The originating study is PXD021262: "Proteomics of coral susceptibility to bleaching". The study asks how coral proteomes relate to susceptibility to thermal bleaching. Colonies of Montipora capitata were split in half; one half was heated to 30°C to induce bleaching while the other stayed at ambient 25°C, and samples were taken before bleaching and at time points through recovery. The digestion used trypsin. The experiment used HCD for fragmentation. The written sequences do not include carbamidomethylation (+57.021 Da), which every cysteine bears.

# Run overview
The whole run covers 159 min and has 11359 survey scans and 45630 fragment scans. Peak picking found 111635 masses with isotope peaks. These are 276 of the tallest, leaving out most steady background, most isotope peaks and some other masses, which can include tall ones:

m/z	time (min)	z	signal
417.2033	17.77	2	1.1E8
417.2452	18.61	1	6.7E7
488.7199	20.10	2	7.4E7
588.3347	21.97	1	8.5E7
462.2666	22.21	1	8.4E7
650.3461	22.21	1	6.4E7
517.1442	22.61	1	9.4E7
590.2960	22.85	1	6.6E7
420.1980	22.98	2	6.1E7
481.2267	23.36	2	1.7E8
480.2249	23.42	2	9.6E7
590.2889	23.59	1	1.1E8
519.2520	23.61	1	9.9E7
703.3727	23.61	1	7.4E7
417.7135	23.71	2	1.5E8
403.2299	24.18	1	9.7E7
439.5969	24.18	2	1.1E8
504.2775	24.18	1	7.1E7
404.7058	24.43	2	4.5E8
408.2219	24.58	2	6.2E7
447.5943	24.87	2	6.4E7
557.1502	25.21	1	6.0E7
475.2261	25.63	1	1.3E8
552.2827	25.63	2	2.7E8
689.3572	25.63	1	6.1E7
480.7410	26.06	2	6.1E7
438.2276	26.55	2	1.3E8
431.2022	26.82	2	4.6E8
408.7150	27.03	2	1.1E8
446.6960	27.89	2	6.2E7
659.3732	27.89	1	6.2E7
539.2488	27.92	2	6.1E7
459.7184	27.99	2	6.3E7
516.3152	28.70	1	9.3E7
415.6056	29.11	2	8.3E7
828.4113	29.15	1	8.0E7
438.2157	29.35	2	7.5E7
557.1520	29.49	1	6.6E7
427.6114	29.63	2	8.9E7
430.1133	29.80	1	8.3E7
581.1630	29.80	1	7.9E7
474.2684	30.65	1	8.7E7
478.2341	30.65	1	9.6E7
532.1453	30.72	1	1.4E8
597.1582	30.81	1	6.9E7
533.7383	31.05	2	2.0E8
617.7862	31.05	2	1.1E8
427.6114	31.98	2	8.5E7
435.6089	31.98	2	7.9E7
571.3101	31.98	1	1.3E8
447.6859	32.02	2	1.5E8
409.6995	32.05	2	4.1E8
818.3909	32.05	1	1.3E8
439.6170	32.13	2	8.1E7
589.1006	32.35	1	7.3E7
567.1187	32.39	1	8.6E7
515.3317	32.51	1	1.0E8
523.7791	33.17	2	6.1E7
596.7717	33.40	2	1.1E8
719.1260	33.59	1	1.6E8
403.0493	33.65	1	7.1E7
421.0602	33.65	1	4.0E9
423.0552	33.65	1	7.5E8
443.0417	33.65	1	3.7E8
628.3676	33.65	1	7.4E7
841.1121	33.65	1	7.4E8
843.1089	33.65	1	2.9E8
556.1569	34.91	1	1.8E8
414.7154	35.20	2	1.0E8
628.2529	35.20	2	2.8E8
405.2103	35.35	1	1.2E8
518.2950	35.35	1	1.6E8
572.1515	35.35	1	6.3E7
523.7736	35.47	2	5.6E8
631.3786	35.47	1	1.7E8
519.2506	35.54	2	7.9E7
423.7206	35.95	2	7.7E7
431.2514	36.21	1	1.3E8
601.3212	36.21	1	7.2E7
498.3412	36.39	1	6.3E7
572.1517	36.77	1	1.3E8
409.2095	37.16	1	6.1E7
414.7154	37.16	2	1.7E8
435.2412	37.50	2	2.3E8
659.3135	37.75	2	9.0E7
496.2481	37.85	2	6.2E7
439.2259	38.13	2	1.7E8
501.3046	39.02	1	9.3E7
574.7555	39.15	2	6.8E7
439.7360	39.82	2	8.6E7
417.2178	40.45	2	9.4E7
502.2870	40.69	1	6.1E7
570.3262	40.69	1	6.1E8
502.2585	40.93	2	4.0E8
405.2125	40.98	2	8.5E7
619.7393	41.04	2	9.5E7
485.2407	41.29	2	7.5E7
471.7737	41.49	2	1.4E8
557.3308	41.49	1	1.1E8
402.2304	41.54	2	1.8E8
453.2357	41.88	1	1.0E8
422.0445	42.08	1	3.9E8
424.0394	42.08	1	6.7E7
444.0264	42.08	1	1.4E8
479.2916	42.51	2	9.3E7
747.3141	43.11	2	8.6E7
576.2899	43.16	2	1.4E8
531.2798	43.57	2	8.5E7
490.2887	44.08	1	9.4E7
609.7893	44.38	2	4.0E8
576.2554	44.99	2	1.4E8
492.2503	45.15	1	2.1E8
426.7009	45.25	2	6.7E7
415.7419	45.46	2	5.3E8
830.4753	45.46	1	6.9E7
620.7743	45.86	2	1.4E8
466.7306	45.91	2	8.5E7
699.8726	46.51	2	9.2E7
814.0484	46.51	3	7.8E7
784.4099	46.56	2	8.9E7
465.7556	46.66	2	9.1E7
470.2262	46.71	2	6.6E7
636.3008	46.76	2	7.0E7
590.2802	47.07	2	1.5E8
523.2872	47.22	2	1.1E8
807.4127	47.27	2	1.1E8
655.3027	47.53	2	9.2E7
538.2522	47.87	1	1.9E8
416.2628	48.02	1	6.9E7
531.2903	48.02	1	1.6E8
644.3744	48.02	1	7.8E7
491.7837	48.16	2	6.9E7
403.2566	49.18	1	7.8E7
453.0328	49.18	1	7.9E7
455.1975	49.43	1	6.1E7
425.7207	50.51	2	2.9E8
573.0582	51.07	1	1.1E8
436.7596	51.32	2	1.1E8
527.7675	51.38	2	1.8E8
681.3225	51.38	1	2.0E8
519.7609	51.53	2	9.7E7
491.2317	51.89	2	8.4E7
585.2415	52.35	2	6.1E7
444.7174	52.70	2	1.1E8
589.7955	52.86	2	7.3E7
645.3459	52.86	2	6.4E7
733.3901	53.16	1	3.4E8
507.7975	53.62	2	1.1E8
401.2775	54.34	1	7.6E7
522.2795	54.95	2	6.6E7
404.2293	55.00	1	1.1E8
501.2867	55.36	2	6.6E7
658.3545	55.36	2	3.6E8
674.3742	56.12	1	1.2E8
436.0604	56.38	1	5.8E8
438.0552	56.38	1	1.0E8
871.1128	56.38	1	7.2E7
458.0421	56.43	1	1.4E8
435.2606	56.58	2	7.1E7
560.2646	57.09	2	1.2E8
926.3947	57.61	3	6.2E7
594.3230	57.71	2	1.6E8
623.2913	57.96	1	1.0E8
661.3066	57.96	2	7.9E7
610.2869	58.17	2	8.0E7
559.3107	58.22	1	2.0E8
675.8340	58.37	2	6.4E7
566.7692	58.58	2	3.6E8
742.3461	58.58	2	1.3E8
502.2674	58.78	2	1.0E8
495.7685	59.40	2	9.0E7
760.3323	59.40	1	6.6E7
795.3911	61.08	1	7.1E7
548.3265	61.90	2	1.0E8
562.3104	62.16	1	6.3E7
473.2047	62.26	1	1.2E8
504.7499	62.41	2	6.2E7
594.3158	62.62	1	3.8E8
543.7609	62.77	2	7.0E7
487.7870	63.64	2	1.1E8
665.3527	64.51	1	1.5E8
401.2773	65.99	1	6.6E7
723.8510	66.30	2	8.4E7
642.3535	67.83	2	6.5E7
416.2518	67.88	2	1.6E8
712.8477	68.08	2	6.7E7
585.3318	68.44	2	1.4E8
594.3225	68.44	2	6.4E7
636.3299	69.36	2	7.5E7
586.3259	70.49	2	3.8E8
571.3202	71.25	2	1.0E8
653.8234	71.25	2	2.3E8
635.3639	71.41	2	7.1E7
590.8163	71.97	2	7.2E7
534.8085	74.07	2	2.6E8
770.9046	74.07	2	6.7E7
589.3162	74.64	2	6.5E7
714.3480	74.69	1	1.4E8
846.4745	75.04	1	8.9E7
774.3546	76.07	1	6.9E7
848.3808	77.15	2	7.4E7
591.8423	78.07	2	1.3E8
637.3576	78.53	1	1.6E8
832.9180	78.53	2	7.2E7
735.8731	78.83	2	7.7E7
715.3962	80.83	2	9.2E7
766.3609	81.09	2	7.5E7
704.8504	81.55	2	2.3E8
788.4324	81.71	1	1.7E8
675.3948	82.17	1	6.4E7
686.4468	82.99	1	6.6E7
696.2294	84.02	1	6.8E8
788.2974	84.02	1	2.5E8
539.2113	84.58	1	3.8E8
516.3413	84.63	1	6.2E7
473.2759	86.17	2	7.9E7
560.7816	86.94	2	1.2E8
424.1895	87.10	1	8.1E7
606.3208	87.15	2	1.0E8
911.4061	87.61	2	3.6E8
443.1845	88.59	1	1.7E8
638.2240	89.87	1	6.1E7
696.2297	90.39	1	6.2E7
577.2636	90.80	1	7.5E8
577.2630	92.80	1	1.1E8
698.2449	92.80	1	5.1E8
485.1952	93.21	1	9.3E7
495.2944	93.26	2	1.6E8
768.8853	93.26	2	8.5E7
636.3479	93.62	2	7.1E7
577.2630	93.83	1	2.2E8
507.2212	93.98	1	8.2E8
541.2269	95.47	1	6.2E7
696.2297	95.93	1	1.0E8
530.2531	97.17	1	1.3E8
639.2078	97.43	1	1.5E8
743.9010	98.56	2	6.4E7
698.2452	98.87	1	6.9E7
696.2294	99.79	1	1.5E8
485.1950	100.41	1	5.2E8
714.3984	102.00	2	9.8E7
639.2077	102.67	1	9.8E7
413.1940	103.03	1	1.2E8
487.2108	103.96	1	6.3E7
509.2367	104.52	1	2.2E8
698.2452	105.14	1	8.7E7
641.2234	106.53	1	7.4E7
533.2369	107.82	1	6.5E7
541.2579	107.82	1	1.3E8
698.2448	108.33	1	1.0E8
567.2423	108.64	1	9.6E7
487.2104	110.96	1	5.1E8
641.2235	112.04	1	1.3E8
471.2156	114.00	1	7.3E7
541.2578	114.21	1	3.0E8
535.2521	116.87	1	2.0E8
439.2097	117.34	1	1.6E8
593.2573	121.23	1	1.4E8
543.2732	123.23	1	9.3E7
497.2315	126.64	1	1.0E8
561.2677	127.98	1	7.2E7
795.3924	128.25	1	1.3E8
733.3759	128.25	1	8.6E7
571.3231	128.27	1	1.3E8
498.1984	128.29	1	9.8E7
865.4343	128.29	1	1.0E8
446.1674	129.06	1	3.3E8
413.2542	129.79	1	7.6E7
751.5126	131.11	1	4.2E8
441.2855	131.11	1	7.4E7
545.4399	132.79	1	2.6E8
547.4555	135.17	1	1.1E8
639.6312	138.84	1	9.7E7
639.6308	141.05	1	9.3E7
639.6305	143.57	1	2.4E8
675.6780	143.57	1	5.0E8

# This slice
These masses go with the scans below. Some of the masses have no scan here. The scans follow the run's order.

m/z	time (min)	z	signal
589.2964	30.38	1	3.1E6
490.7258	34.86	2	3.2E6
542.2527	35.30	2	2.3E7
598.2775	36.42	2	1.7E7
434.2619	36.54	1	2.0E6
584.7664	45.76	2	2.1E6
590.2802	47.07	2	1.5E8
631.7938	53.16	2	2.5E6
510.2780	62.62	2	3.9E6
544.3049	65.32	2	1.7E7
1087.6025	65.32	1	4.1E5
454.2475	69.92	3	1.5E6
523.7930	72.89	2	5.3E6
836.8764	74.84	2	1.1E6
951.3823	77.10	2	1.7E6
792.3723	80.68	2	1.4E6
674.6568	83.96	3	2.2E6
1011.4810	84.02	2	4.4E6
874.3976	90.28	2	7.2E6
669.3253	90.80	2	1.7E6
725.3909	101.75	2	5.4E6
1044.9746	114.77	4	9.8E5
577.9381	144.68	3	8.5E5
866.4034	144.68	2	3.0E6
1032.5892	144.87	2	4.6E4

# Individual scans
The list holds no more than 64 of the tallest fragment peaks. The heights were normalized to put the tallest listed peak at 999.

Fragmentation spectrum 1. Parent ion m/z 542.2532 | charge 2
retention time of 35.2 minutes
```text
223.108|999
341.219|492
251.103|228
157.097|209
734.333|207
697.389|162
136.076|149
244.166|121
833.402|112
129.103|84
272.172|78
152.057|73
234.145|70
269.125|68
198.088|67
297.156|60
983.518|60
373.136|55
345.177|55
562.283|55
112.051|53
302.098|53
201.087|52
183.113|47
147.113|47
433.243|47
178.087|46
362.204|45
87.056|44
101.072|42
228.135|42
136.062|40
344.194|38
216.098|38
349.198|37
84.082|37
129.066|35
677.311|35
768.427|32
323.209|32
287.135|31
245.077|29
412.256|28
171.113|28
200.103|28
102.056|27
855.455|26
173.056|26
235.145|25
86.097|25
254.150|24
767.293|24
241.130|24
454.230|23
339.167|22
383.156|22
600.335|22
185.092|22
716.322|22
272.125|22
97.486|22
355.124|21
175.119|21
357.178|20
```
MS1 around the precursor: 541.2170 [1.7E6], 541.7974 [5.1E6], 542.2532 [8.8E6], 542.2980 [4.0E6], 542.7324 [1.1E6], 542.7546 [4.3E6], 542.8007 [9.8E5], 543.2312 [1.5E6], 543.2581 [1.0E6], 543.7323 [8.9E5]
Assigned peaks: none made
Peptide candidates: no reliable match

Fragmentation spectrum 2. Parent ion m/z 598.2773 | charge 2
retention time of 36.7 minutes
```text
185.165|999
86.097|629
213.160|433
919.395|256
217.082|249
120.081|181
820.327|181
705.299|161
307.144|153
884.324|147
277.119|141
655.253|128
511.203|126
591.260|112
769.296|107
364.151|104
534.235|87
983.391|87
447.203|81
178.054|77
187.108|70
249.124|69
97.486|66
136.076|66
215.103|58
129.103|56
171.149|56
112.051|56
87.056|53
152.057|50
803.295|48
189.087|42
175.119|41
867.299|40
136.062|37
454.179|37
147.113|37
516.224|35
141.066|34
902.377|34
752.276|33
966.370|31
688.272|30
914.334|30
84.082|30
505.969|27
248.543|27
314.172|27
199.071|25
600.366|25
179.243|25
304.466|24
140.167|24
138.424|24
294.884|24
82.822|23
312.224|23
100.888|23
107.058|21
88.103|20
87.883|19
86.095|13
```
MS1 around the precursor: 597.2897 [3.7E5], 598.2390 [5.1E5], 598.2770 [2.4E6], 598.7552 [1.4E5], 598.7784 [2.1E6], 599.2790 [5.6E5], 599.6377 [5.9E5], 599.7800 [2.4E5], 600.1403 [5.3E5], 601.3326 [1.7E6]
Assigned peaks: y1 (147.113), y2 (307.144), y3 (454.179), y4 (511.203), y6 (655.253), y7 (769.296), y8 (884.324), y9 (983.391), b2 (213.160), b3 (312.224), y1-H2O (129.103), y4-CH4SO (447.203), y5-CH4SO (534.235), y6-CH4SO (591.260), y7-CH4SO (705.299), y7-NH3 (752.276), y8-CH4SO (820.327), y8-NH3 (867.299), y9-CH4SO (919.395), y9-NH3 (966.370), a2 (185.165), int. VD-CO (187.108), int. VD (215.103), int. VVD (314.172), immonium K-NH3 (84.082), immonium L/I (86.097), immonium N (87.056)
Peptide candidates:
* LVVDNGSGM(ox)CK [medium, 65%]
* IVVDNGSGM(ox)CK [very low, 35%]
I/L variants: identical fragment masses.

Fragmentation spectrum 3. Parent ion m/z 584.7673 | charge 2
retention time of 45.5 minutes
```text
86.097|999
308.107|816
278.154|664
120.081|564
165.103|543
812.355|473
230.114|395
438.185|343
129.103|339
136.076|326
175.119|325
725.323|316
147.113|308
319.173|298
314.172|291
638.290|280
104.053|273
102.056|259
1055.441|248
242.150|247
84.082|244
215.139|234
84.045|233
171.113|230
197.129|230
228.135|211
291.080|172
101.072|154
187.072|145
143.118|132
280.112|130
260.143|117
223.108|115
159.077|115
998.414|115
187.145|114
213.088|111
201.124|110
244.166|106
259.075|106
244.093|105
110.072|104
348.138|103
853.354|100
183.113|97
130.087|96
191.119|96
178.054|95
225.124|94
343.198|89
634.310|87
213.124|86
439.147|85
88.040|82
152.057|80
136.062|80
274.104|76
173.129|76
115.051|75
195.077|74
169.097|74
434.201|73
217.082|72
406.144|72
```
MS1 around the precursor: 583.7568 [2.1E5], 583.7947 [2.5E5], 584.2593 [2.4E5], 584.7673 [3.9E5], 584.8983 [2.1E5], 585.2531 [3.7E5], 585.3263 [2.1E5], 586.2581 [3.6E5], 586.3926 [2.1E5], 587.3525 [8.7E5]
Assigned peaks: y1 (175.119), y3 (319.173), y4 (434.201), y6 (638.290), y7 (725.323), y8 (812.355), y10 (998.414), y11 (1055.441), b2 (171.113), b3 (228.135), a2 (143.118), int. GGE (244.093), int. GES (274.104), immonium E-H2O (84.045), immonium L/I (86.097), immonium D (88.040), immonium E (102.056), immonium F (120.081)
Peptide candidates:
* LGGESSGFDSGR [high, 99%]

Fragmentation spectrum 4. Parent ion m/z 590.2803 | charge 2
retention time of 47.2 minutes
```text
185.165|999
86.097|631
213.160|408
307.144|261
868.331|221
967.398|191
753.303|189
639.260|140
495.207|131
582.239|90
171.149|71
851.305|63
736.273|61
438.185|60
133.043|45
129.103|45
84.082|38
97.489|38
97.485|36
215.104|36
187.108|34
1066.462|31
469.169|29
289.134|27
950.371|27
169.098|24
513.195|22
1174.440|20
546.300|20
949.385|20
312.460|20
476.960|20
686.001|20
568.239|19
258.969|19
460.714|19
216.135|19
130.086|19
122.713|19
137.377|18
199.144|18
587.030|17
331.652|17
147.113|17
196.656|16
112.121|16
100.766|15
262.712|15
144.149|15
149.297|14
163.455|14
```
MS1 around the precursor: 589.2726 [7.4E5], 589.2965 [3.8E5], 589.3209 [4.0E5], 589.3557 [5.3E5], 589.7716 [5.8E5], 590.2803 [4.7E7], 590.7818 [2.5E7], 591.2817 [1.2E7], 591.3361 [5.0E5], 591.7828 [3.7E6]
Assigned peaks: y1 (147.113), y2 (307.144), y3 (438.185), y4 (495.207), y5 (582.239), y6 (639.260), y7 (753.303), y8 (868.331), y9 (967.398), y10 (1066.462), b2 (213.160), y1-H2O (129.103), y1-NH3 (130.086), y2-H2O (289.134), y7-NH3 (736.273), y8-NH3 (851.305), y9-H2O (949.385), y9-NH3 (950.371), a2 (185.165), int. VV-CO (171.149), int. VD-CO (187.108), int. VV (199.144), int. VD (215.104), immonium K-NH3 (84.082), immonium L/I (86.097), immonium C(cam) (133.043)
Peptide candidates:
* LVVDNGSGMCK [medium, 65%]
* IVVDNGSGMCK [very low, 35%]
I/L variants: identical fragment masses.

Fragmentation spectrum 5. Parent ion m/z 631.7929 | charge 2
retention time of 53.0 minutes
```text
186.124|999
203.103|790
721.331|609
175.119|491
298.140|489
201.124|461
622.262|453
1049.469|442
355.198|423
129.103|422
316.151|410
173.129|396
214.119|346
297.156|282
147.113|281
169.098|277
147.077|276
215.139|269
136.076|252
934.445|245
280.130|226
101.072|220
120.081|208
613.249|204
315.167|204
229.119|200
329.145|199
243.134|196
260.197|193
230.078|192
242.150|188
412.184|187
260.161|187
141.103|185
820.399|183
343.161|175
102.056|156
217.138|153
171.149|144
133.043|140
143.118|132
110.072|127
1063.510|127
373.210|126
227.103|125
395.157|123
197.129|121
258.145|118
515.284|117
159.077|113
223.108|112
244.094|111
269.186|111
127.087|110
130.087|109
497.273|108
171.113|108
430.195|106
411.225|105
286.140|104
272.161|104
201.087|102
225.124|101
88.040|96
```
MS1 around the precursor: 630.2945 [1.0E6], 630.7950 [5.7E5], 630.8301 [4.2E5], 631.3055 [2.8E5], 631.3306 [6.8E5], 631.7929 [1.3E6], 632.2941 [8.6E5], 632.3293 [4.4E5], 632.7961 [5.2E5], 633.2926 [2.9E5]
Assigned peaks: y1 (175.119), y5 (622.262), y6 (721.331), y7 (820.399), y8 (934.445), y9 (1049.469), b2 (214.119), b3 (329.145), a2 (186.124), immonium D (88.040), immonium E (102.056), immonium C(cam) (133.043)
Peptide candidates:
* NVDNVVSCAER [high, 99%]

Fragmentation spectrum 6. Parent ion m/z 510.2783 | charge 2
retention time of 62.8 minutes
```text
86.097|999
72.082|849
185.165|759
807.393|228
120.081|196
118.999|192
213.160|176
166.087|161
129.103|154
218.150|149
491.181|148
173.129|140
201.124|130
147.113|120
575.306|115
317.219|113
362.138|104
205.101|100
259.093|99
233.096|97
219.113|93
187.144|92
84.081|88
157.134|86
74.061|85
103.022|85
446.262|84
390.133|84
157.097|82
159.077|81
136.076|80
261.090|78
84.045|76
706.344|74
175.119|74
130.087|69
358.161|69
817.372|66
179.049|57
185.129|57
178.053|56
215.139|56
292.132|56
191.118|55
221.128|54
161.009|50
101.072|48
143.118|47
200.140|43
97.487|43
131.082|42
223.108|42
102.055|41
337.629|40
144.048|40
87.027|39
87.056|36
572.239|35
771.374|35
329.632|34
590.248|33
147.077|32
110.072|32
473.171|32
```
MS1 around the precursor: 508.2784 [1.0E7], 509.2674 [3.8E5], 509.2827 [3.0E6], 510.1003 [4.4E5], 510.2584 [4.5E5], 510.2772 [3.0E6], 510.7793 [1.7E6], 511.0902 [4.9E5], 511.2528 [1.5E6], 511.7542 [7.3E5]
Assigned peaks: y1 (147.113), y2 (218.150), y3 (317.219), y4 (446.262), y5 (575.306), y6 (706.344), y7 (807.393), b2 (213.160), y1-H2O (129.103), y1-NH3 (130.087), y2-H2O (200.140), y2-NH3 (201.124), a2 (185.165), int. LT-CO (187.144), int. TM-CO (205.101), int. LT (215.139), int. TM (233.096), int. EE (259.093), int. ME (261.090), int. EEV (358.161), int. TME (362.138), int. MEE (390.133), int. TMEE (491.181), immonium V (72.082), immonium T (74.061), immonium E-H2O (84.045), immonium K-NH3 (84.081), immonium L/I (86.097), immonium E (102.055)
Peptide candidates:
* VLTMEEVAK [high, 99%]

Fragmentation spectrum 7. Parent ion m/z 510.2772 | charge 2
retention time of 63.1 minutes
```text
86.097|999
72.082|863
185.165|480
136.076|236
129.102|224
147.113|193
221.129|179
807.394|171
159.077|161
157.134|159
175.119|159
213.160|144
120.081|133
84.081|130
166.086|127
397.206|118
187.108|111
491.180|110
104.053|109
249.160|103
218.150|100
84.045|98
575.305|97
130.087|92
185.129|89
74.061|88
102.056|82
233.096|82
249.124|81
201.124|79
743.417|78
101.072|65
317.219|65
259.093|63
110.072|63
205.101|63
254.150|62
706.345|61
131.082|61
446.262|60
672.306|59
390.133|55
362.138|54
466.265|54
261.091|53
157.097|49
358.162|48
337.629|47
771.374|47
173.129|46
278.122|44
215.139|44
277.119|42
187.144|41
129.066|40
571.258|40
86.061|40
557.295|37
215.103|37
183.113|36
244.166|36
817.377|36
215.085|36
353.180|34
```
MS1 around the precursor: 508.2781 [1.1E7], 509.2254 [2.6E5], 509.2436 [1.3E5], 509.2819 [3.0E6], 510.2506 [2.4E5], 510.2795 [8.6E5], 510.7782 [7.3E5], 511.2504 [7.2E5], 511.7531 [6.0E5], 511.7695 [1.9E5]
Same precursor as scan 6 and at about the same time. The peaks in common include scan 6's b2, y1, y2, y3, y4, y5, y6 and y7.
Assigned peaks: y1 (147.113), y2 (218.150), y3 (317.219), y4 (446.262), y5 (575.305), y6 (706.345), y7 (807.394), b2 (213.160), y1-H2O (129.102), y1-NH3 (130.087), y2-NH3 (201.124), y5-H2O (557.295), a2 (185.165), int. LT-CO (187.144), int. TM-CO (205.101), int. TM-H2O (215.085), int. LT (215.139), int. TM (233.096), int. EE (259.093), int. ME (261.091), int. EEV (358.162), int. TME (362.138), int. MEE (390.133), int. TMEE (491.180), immonium V (72.082), immonium T (74.061), immonium E-H2O (84.045), immonium K-NH3 (84.081), immonium L/I (86.097), immonium E (102.056), immonium M (104.053)
Peptide candidates:
* VLTMEEVAK [high, 99%]

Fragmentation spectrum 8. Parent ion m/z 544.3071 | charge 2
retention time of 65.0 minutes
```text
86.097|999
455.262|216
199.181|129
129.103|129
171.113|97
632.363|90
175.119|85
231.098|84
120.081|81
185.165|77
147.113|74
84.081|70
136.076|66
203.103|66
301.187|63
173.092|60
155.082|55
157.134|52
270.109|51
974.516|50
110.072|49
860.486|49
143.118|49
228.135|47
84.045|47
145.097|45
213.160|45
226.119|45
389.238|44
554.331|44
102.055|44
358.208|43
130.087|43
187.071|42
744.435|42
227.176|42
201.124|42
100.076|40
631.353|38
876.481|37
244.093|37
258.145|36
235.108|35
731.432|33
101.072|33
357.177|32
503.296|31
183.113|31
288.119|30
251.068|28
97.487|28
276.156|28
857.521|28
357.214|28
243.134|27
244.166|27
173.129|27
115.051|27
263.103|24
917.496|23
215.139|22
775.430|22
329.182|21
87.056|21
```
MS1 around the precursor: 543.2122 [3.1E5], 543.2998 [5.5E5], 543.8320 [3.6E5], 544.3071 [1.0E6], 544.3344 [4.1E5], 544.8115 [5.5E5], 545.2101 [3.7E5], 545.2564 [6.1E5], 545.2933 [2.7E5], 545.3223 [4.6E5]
Assigned peaks: y1 (147.113), y2 (276.156), y3 (389.238), y6 (632.363), y7 (731.432), y9 (917.496), y10 (974.516), b2 (171.113), b3 (228.135), b4 (357.177), y1-H2O (129.103), y1-NH3 (130.087), y2-H2O (258.145), y7-H2O 2+ (357.214), a2 (143.118), a4 (329.182), int. GG-CO (87.056), int. GG (115.051), int. VL-CO (185.165), int. GE (187.071), int. VL (213.160), int. LE-CO (215.139), int. LE (243.134), int. GGE (244.093), immonium E-H2O (84.045), immonium K-NH3 (84.081), immonium L/I (86.097), immonium E (102.055)
Peptide candidates:
* LGGEVGSVLEK [high, 99%]

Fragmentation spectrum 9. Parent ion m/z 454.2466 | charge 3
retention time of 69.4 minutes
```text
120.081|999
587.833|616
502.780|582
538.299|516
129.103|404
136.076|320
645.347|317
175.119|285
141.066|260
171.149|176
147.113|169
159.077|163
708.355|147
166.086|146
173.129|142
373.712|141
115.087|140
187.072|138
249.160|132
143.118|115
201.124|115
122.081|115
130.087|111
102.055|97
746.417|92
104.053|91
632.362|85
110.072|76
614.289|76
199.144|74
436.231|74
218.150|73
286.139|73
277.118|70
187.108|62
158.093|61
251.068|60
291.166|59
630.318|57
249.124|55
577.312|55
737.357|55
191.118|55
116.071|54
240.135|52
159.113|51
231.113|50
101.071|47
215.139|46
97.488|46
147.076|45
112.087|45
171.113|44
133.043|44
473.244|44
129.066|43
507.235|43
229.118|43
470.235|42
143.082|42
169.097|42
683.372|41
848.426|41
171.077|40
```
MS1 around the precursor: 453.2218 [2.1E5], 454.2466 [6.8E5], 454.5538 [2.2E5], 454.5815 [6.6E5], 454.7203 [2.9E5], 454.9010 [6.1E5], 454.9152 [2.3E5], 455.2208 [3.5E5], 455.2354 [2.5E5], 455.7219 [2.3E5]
Assigned peaks: y1 (175.119), y3 (436.231), y6 (737.357), y9 2+ (538.299), y10 2+ (587.833), y11 2+ (645.347), b2 (187.072), b3 (286.139), y1-NH3 (158.093), a2 (159.077), immonium E (102.055), immonium R-NH3 (112.087), immonium F (120.081)
Peptide candidates:
* ADVVPK(me)TAENFR [medium, 75%]
* ADVVPKTAE(me)NFR [very low, 5%]
These differ only in where the modification sits.

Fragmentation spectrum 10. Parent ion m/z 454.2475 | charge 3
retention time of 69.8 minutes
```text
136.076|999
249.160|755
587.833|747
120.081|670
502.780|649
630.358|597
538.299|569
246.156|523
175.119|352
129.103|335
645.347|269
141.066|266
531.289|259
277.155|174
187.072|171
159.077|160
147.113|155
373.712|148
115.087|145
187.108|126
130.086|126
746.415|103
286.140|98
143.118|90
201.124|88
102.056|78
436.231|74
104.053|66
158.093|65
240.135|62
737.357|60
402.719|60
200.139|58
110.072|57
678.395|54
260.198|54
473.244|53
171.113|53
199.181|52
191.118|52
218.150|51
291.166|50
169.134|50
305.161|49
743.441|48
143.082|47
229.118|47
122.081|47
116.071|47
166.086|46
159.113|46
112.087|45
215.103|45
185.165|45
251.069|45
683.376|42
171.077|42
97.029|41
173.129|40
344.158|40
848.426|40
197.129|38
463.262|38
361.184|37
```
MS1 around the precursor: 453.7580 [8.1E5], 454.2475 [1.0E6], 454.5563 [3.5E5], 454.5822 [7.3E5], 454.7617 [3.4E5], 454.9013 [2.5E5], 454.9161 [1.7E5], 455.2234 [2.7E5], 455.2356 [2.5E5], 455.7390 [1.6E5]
Assigned peaks: y1 (175.119), y3 (436.231), y6 (737.357), y9 2+ (538.299), y10 2+ (587.833), y11 2+ (645.347), b2 (187.072), b3 (286.140), y1-NH3 (158.093), y2-NH3 (305.161), a2 (159.077), immonium E (102.056), immonium R-NH3 (112.087), immonium F (120.081)
Peptide candidates:
* ADVVPK(me)TAENFR [medium, 70%]
* ADVVPKTAE(me)NFR [very low, 5%]
These differ only in where the modification sits.

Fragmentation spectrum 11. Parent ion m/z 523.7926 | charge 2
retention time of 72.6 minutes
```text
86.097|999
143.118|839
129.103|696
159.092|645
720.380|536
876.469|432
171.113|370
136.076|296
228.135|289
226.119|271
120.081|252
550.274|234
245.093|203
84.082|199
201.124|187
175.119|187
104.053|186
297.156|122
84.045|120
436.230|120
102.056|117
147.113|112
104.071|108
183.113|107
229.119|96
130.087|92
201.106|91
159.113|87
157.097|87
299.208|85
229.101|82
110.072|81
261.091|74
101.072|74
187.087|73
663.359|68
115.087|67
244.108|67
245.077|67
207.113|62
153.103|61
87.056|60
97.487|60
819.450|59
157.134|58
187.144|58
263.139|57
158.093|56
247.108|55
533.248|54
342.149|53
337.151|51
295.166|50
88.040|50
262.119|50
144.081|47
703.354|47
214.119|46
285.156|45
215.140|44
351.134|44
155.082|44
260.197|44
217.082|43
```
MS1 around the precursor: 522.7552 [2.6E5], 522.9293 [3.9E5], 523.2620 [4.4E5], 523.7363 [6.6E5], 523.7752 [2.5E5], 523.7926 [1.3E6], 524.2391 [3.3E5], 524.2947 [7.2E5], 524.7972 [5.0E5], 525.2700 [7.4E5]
Assigned peaks: y1 (175.119), y4 (436.230), y5 (550.274), y6 (663.359), y7 (720.380), y8 (819.450), y9 (876.469), b2 (171.113), b3 (228.135), y1-NH3 (158.093), y5-NH3 (533.248), y7-NH3 (703.354), b2-H2O (153.103), a2 (143.118), int. VG-CO (129.103), int. VG (157.097), int. GVG (214.119), int. GFG (262.119), int. GIN (285.156), immonium L/I (86.097), immonium N (87.056), immonium F (120.081)
Peptide candidates:
* AVGVGINGFGR [high, 99%]

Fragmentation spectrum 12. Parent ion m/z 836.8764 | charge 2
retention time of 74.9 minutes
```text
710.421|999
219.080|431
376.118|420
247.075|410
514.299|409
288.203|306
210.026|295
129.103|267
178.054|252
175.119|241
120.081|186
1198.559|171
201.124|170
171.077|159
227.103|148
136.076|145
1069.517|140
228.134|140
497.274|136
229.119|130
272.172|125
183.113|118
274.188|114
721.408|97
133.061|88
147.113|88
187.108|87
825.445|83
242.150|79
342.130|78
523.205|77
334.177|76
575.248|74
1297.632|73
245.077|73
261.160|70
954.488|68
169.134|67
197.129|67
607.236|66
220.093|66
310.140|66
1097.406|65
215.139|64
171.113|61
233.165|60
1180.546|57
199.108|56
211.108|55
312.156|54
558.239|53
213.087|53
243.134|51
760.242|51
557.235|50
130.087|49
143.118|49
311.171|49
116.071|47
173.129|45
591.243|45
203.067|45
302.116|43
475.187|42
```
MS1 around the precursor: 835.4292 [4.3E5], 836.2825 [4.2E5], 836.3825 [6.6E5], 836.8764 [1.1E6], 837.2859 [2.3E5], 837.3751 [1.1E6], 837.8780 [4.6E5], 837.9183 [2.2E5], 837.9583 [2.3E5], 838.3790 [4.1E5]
Assigned peaks: y1 (175.119), y2 (288.203), y4 (514.299), y6 (710.421), y7 (825.445), y8 (954.488), y9 (1069.517), y10 (1198.559), y11 (1297.632), b2 (247.075), b3 (376.118), b4 (475.187), y4-NH3 (497.274), y10-H2O (1180.546), a2 (219.080), int. PV-CO (169.134), int. PV (197.129), int. PE-CO (199.108), int. EV-CO (201.124), int. EV-H2O (211.108), int. DP (213.087), int. EI-CO (215.139), int. PE (227.103), int. EV (229.119), int. EI (243.134), int. ED (245.077), int. DPV (312.156), int. EDP (342.130)
Peptide candidates:
* DMEVEDEDPVPEIR [high, 99%]

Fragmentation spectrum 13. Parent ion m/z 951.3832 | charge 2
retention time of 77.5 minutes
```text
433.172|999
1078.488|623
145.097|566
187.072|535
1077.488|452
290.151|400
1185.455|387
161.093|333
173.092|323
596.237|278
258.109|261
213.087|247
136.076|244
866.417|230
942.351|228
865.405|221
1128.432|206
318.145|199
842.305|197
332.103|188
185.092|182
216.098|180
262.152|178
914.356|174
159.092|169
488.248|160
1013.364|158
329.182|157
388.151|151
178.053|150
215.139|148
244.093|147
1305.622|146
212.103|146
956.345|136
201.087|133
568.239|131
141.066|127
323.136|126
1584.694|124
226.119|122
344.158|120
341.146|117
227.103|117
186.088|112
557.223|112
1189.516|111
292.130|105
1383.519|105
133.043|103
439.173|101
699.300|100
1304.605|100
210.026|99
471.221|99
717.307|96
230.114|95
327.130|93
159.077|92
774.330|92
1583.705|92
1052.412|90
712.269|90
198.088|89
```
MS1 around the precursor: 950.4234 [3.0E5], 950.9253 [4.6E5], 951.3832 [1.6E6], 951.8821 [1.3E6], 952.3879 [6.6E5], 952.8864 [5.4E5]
Assigned peaks: y2 (161.093), y8 (717.307), y9 (774.330), b2 (173.092), b4 (344.158), b8 (942.351), b9 (1128.432), b10 (1185.455), y8-H2O (699.300), b4-NH3 (327.130), a2 (145.097), a8 (914.356), int. GEG (244.093), int. GEA (258.109), int. NGC (332.103), int. WDH (439.173), int. PSGEGE (557.223), immonium C(cam) (133.043), immonium W (159.092)
Peptide candidates:
* TANGCWDHWGPSGEGEAA [fairly high, 90%]

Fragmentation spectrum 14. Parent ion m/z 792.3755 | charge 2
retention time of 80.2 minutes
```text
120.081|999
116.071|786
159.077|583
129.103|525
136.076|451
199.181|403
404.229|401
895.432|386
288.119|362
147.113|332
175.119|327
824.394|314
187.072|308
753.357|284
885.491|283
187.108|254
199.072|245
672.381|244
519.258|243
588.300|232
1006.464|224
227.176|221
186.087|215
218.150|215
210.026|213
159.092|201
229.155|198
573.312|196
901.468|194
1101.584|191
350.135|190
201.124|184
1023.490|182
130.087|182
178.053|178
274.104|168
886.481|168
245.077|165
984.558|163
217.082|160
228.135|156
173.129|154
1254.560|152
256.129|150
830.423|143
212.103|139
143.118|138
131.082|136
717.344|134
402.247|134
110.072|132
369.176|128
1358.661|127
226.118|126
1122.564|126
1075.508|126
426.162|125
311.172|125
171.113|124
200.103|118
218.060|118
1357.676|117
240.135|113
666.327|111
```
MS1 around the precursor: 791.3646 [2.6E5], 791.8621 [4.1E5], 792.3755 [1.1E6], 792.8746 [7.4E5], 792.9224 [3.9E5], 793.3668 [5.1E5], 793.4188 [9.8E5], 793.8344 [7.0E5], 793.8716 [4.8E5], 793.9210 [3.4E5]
Assigned peaks: y1 (147.113), y2 (218.150), y3 (404.229), y4 (519.258), y5 (666.327), y6 (753.357), y7 (824.394), y8 (895.432), y9 (1023.490), y10 (1122.564), b2 (159.077), b3 (288.119), y1-H2O (129.103), y1-NH3 (130.087), y2-NH3 (201.124), y9-NH3 (1006.464), a2 (131.082), int. GES (274.104), int. SFD (350.135), immonium F (120.081), immonium W (159.092)
Peptide candidates:
* TGESSVQAASFDWAK [high, 99%]

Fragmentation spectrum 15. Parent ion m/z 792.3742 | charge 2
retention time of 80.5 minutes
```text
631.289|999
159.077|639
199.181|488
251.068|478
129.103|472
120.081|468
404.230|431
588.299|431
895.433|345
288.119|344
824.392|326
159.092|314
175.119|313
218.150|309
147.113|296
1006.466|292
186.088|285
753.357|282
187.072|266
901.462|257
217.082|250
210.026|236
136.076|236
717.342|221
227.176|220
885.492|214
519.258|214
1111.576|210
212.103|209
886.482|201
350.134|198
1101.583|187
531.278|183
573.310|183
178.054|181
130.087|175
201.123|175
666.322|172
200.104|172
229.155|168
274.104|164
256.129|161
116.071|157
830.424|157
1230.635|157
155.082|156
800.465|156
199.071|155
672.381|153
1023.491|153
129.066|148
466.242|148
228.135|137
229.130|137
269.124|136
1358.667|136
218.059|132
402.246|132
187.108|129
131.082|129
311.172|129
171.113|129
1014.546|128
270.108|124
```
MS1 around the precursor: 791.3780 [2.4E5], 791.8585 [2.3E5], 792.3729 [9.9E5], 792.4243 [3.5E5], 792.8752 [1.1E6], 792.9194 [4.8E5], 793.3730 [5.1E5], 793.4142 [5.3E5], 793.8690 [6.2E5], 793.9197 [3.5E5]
The same precursor as scan 14 and at about the same time. Shared peaks include scan 14's y2, y3, y4, y5, y6, y7, y8 and y9.
Assigned peaks: y1 (147.113), y2 (218.150), y3 (404.230), y4 (519.258), y5 (666.322), y6 (753.357), y7 (824.392), y8 (895.433), y9 (1023.491), b2 (159.077), b3 (288.119), y1-H2O (129.103), y1-NH3 (130.087), y2-NH3 (201.123), y9-NH3 (1006.466), b3-H2O (270.108), a2 (131.082), int. GES (274.104), int. SFD (350.134), immonium F (120.081), immonium W (159.092)
Peptide candidates:
* TGESSVQAASFDWAK [high, 99%]

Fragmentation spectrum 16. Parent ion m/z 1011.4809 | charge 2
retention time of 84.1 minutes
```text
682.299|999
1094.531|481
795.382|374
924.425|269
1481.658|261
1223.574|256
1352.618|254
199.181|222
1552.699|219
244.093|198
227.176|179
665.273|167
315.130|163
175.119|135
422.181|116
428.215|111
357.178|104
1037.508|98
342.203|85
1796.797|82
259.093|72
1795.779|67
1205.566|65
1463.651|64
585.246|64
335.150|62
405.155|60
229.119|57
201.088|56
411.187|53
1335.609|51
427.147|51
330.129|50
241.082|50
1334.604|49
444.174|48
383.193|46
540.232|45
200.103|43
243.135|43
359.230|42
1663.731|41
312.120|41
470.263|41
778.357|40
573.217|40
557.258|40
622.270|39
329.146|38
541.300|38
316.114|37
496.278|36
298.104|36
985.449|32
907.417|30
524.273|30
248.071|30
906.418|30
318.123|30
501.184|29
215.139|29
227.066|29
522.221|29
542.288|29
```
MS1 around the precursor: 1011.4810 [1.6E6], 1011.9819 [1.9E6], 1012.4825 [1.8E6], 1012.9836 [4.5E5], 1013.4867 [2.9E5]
Assigned peaks: y1 (175.119), y2 (335.150), y3 (422.181), y4 (585.246), y5 (682.299), y6 (795.382), y7 (924.425), y8 (1037.508), y9 (1094.531), y10 (1223.574), y11 (1352.618), y12 (1481.658), y13 (1552.699), y15 (1795.779), b2 (227.176), b3 (342.203), b4 (470.263), b5 (541.300), b9 (985.449), y2-NH3 (318.123), y3-NH3 (405.155), y5-NH3 (665.273), y6-NH3 (778.357), y7-H2O (906.418), y10-H2O (1205.566), y11-H2O (1334.604), y12-H2O (1463.651), y14-NH3 (1663.731), b5-NH3 (524.273), a2 (199.181), int. QA (200.103), int. AE (201.088), int. LE-CO (215.139), int. LD (229.119), int. EE-H2O (241.082), int. LE (243.135), int. DQ (244.093), int. SC (248.071), int. EE (259.093), int. EEG-H2O (298.104), int. AEE-H2O (312.120), int. DQA (315.130), int. EEG (316.114), int. QAE (329.146), int. AEE (330.129), int. LDQ (357.178), int. LDQA (428.215), int. DQAE (444.174), y7-H2O isotope (907.417), y11-H2O isotope (1335.609), y15 isotope (1796.797)
Peptide candidates:
* ILDQAEEEGLELPYSCR [high, 99%]

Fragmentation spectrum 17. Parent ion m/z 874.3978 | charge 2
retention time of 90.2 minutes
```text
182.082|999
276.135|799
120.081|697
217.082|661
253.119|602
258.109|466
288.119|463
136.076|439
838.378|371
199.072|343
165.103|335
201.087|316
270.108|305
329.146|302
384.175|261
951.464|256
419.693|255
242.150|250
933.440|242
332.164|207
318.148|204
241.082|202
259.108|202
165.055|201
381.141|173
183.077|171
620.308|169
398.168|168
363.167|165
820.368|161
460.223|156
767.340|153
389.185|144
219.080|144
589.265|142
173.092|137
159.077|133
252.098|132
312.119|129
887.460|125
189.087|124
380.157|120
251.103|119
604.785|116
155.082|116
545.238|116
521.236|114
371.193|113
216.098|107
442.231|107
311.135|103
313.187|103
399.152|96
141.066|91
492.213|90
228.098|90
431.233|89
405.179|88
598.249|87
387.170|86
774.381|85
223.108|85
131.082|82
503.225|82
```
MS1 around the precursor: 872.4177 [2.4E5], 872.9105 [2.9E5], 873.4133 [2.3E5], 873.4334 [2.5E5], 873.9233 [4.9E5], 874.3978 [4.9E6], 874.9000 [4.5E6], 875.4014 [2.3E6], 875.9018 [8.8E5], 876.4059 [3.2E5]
Assigned peaks: y1 (182.082), y2 (253.119), b2 (276.135), b3 (363.167), b5 (521.236), b6 (620.308), b7 (767.340), b8 (838.378), b9 (951.464), b2-NH3 (259.108), b5-H2O (503.225), b8-CH4SO (774.381), b8-H2O (820.368), b9-CH4SO (887.460), int. EAS-H2O (270.108), int. EAS (288.119), int. QEA-H2O (311.135), int. ALQ (313.187), int. AVM(ox) (318.148), int. QEA (329.146), int. M(ox)AL (332.164), int. LQE (371.193), int. AVM(ox)A (389.185), int. SAVM(ox) (405.179), int. VM(ox)AL (431.233), int. ALQE (442.231), int. M(ox)ALQ (460.223), immonium F (120.081), immonium Y (136.076)
Peptide candidates:
* FQSSAVM(ox)ALQEASEAY [high, 99%]

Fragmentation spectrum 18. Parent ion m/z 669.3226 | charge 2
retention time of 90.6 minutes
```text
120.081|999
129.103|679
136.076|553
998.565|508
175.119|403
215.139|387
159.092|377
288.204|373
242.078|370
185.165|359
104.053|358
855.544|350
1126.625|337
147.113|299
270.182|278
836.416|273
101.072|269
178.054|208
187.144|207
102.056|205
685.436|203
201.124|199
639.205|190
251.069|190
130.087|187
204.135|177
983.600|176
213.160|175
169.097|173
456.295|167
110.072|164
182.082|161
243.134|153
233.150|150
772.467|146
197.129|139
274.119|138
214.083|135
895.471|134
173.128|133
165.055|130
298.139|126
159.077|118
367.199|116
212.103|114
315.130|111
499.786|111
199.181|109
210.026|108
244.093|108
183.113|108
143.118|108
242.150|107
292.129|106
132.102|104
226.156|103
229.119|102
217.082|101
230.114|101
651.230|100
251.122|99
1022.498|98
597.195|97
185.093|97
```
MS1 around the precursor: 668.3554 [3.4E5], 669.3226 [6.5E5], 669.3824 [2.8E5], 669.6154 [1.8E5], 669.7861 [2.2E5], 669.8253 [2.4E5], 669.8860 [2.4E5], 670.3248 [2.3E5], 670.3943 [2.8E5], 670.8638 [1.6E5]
Assigned peaks: y1 (147.113), y2 (204.135), y3 (367.199), y7 (836.416), y8 (1022.498), b2 (201.124), y1-H2O (129.103), y1-NH3 (130.087), b2-H2O (183.113), b3-H2O (298.139), a2 (173.128), immonium E (102.056), immonium Y (136.076), immonium W (159.092)
Peptide candidates:
* VTDWPKEDYGK [high, 99%]

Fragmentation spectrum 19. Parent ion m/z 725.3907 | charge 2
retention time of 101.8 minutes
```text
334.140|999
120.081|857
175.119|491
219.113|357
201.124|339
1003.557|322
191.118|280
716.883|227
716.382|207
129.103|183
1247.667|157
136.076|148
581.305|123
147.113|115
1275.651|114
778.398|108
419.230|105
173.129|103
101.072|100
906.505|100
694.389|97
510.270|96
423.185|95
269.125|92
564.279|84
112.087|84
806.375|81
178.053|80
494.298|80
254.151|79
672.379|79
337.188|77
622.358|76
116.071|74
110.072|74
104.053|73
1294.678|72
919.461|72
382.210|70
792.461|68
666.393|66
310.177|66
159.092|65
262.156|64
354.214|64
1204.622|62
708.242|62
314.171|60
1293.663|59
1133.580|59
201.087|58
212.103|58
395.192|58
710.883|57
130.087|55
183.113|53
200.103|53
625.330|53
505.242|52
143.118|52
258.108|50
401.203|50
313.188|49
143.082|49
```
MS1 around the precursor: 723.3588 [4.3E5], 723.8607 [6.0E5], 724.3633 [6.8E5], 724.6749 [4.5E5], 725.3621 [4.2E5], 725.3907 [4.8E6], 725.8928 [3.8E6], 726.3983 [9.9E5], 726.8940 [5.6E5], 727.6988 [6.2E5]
Assigned peaks: y1 (147.113), y2 (310.177), y4 (494.298), y5 (622.358), y7 (792.461), y8 (906.505), y9 (1003.557), b2 (219.113), b3 (334.140), y1-H2O (129.103), y1-NH3 (130.087), a2 (191.118), precursor-H2O 2+ (716.382), precursor-NH3 2+ (716.883), int. QA (200.103), int. PN (212.103), int. PNG (269.125), int. IQA (313.188), int. IPNG (382.210), int. PNGIQ (510.270), int. PNGIQA (581.305), immonium Q (101.072), immonium F (120.081), immonium Y (136.076)
Peptide candidates:
* FADIPNGIQALYK [high, 99%]

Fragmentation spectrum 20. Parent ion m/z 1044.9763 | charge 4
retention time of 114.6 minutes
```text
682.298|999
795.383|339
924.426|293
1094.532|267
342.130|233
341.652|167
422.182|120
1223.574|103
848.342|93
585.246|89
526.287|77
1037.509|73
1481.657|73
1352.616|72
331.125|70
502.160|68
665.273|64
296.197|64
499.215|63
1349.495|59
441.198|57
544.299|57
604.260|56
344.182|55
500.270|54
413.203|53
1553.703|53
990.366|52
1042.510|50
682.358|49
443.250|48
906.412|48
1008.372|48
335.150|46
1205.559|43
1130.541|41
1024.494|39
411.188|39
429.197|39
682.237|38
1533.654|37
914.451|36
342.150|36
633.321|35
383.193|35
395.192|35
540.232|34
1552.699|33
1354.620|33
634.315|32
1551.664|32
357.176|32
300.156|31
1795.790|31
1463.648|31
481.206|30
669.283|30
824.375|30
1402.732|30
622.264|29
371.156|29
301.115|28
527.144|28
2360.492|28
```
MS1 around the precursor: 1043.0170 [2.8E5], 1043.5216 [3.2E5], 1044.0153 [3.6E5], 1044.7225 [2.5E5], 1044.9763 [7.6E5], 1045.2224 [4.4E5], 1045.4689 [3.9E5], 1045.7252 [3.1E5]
Assigned peaks: y2 (335.150), y3 (422.182), y4 (585.246), y5 (682.298), y5 2+ (341.652), y6 (795.383), y7 (924.426), y8 (1037.509), y9 (1094.532), y10 (1223.574), y11 (1352.616), y12 (1481.657), y13 (1552.699), y15 (1795.790), b4 (443.250), b5 (544.299), b9 (914.451), b10 (1042.510), b14 (1551.664), y5-NH3 (665.273), y7-H2O (906.412), y10-H2O (1205.559), y12-H2O (1463.648), b3-H2O (296.197), b5-H2O (526.287), b10-H2O (1024.494), b14-H2O (1533.654), int. EGL (300.156), int. PED (342.130), int. TLE (344.182), int. LDQ (357.176), int. TPDG (371.156), int. EEGL (429.197), int. PEDV (441.198), int. PDGTQ (499.215), int. DCPE (502.160), int. PEDVY (604.260), y13 isotope (1553.703)
Peptide candidates:
* VTLETPDGTQSFDCPEDVYILDQAEEEGLELPYSCR with an M+1 precursor [high, 99%]

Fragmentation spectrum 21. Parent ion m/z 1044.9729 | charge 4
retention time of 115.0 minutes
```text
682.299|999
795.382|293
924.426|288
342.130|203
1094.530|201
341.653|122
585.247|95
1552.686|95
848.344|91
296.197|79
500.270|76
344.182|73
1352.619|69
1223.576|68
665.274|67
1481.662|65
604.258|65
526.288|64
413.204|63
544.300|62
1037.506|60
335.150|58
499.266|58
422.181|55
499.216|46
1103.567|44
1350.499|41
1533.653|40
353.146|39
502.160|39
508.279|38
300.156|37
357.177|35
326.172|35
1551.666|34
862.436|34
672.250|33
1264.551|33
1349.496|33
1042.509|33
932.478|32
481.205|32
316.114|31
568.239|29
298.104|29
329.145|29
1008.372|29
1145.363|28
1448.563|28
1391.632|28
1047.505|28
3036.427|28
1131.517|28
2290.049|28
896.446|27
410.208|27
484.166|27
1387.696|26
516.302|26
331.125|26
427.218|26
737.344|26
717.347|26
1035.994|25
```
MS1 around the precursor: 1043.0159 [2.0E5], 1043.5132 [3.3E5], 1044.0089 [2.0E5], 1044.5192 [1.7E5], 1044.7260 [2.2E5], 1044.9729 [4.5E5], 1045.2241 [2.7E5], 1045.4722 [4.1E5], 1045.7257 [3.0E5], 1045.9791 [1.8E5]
Assigned peaks: y2 (335.150), y3 (422.181), y4 (585.247), y5 (682.299), y5 2+ (341.653), y6 (795.382), y7 (924.426), y8 (1037.506), y9 (1094.530), y10 (1223.576), y11 (1352.619), y12 (1481.662), y13 (1552.686), b5 (544.300), b10 (1042.509), b13 (1391.632), b14 (1551.666), y5-NH3 (665.274), b3-H2O (296.197), b5-H2O (526.288), b14-H2O (1533.653), a5 (516.302), int. EEG-H2O (298.104), int. EGL (300.156), int. EEG (316.114), int. TLE-H2O (326.172), int. QAE (329.145), int. PED (342.130), int. TLE (344.182), int. LDQ (357.177), int. PDGTQ (499.216), int. DCPE (502.160), int. PEDVY (604.258), int. PEDVYI (717.347)
Peptide candidates:
* VTLETPDGTQSFDCPEDVYILDQAEEEGLELPYSCR with an M+1 precursor [fairly high, 85%]

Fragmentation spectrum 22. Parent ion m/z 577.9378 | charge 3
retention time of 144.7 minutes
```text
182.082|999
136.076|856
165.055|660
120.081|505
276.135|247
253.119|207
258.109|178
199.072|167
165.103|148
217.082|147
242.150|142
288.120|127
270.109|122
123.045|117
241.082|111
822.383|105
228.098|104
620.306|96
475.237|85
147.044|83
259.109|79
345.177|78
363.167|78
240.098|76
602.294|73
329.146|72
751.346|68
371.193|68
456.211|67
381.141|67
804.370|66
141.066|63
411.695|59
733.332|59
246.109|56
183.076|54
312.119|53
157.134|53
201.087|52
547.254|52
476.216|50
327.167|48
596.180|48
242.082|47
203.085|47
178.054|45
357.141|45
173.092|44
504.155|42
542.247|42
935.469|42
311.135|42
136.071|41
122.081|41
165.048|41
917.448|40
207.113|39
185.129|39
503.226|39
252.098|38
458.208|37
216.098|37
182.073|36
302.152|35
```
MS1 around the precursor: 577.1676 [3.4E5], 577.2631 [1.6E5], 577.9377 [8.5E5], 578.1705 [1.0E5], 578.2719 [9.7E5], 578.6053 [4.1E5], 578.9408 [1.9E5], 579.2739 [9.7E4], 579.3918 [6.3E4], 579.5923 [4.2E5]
Relative to scan 17, the neutral mass is about 15.99 Da lighter. Recurring here: scan 17's b2, b3, b6, y1 and y2. Shifted by that mass: scan 17's b7 to 751.346, b8 to 822.383, b9 to 935.469.
Assigned peaks: y1 (182.082), y2 (253.119), b2 (276.135), b3 (363.167), b6 (620.306), b7 (751.346), b8 (822.383), b9 (935.469), b2-NH3 (259.109), b5-H2O (503.226), b6-H2O (602.294), b7-H2O (733.332), b8-H2O (804.370), b9-H2O (917.448), int. AL-CO (157.134), int. EA-CO (173.092), int. EA-H2O (183.076), int. AL (185.129), int. SE-H2O (199.072), int. EA (201.087), int. MA (203.085), int. QS (216.098), int. SE (217.082), int. SSA-H2O (228.098), int. QE-H2O (240.098), int. LQ (242.150), int. SSA (246.109), int. QE (258.109), int. EAS-H2O (270.109), int. EAS (288.120), int. AVM (302.152), int. QEA-H2O (311.135), int. QEA (329.146), int. SSAV (345.177), int. LQE (371.193), immonium F (120.081), immonium Y (136.076)
Peptide candidates:
* FQSSAVMALQEASEAY [high, 99%]

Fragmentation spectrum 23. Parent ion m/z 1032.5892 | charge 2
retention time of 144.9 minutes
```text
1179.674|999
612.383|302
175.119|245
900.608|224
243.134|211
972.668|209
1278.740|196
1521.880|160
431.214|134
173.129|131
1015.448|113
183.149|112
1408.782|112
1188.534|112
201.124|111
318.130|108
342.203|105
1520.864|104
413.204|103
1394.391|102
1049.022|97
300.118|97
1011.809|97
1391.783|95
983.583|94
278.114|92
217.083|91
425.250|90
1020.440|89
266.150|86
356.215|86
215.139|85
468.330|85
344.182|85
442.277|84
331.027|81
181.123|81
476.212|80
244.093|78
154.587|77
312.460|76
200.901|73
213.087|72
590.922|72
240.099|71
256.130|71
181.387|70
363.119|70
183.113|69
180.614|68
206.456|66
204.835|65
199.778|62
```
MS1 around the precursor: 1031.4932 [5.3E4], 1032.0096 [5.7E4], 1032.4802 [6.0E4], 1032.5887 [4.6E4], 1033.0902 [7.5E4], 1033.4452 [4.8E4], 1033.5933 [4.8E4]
Assigned peaks: y1 (175.119), y4 (442.277), y6 (612.383), y11 (1179.674), y12 (1278.740), y14 (1520.864), b2 (201.124), b4 (431.214), y4-NH3 (425.250), b2-H2O (183.113), b4-H2O (413.204), a2 (173.129), int. STE-H2O (300.118), int. STE (318.130), int. LEV (342.203), int. TEI (344.182), int. EIL (356.215)
Peptide candidates:
* ISTEILEVPLLEDLGPGLR [fairly high, 90%]

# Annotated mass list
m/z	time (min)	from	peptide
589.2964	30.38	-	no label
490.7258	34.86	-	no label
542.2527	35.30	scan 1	no label
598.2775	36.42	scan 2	LVVDNGSGM(ox)CK (I or L uncertain)
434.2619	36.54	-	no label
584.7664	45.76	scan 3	LGGESSGFDSGR
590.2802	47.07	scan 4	LVVDNGSGMCK (I or L uncertain)
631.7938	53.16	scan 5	NVDNVVSCAER
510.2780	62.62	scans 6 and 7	VLTMEEVAK
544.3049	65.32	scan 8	LGGEVGSVLEK
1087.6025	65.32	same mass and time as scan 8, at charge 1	LGGEVGSVLEK
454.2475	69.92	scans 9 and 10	ADVVPK(me)TAENFR (site uncertain)
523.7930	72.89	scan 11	AVGVGINGFGR
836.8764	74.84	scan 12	DMEVEDEDPVPEIR
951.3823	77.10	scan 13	TANGCWDHWGPSGEGEAA
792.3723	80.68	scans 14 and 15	TGESSVQAASFDWAK
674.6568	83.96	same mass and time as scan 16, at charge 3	ILDQAEEEGLELPYSCR
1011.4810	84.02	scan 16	ILDQAEEEGLELPYSCR
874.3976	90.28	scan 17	FQSSAVM(ox)ALQEASEAY
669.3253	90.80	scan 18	VTDWPKEDYGK
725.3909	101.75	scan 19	FADIPNGIQALYK
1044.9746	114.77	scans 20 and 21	VTLETPDGTQSFDCPEDVYILDQAEEEGLELPYSCR with an M+1 precursor
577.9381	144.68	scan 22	FQSSAVMALQEASEAY
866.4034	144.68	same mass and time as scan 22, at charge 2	FQSSAVMALQEASEAY
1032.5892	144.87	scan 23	ISTEILEVPLLEDLGPGLR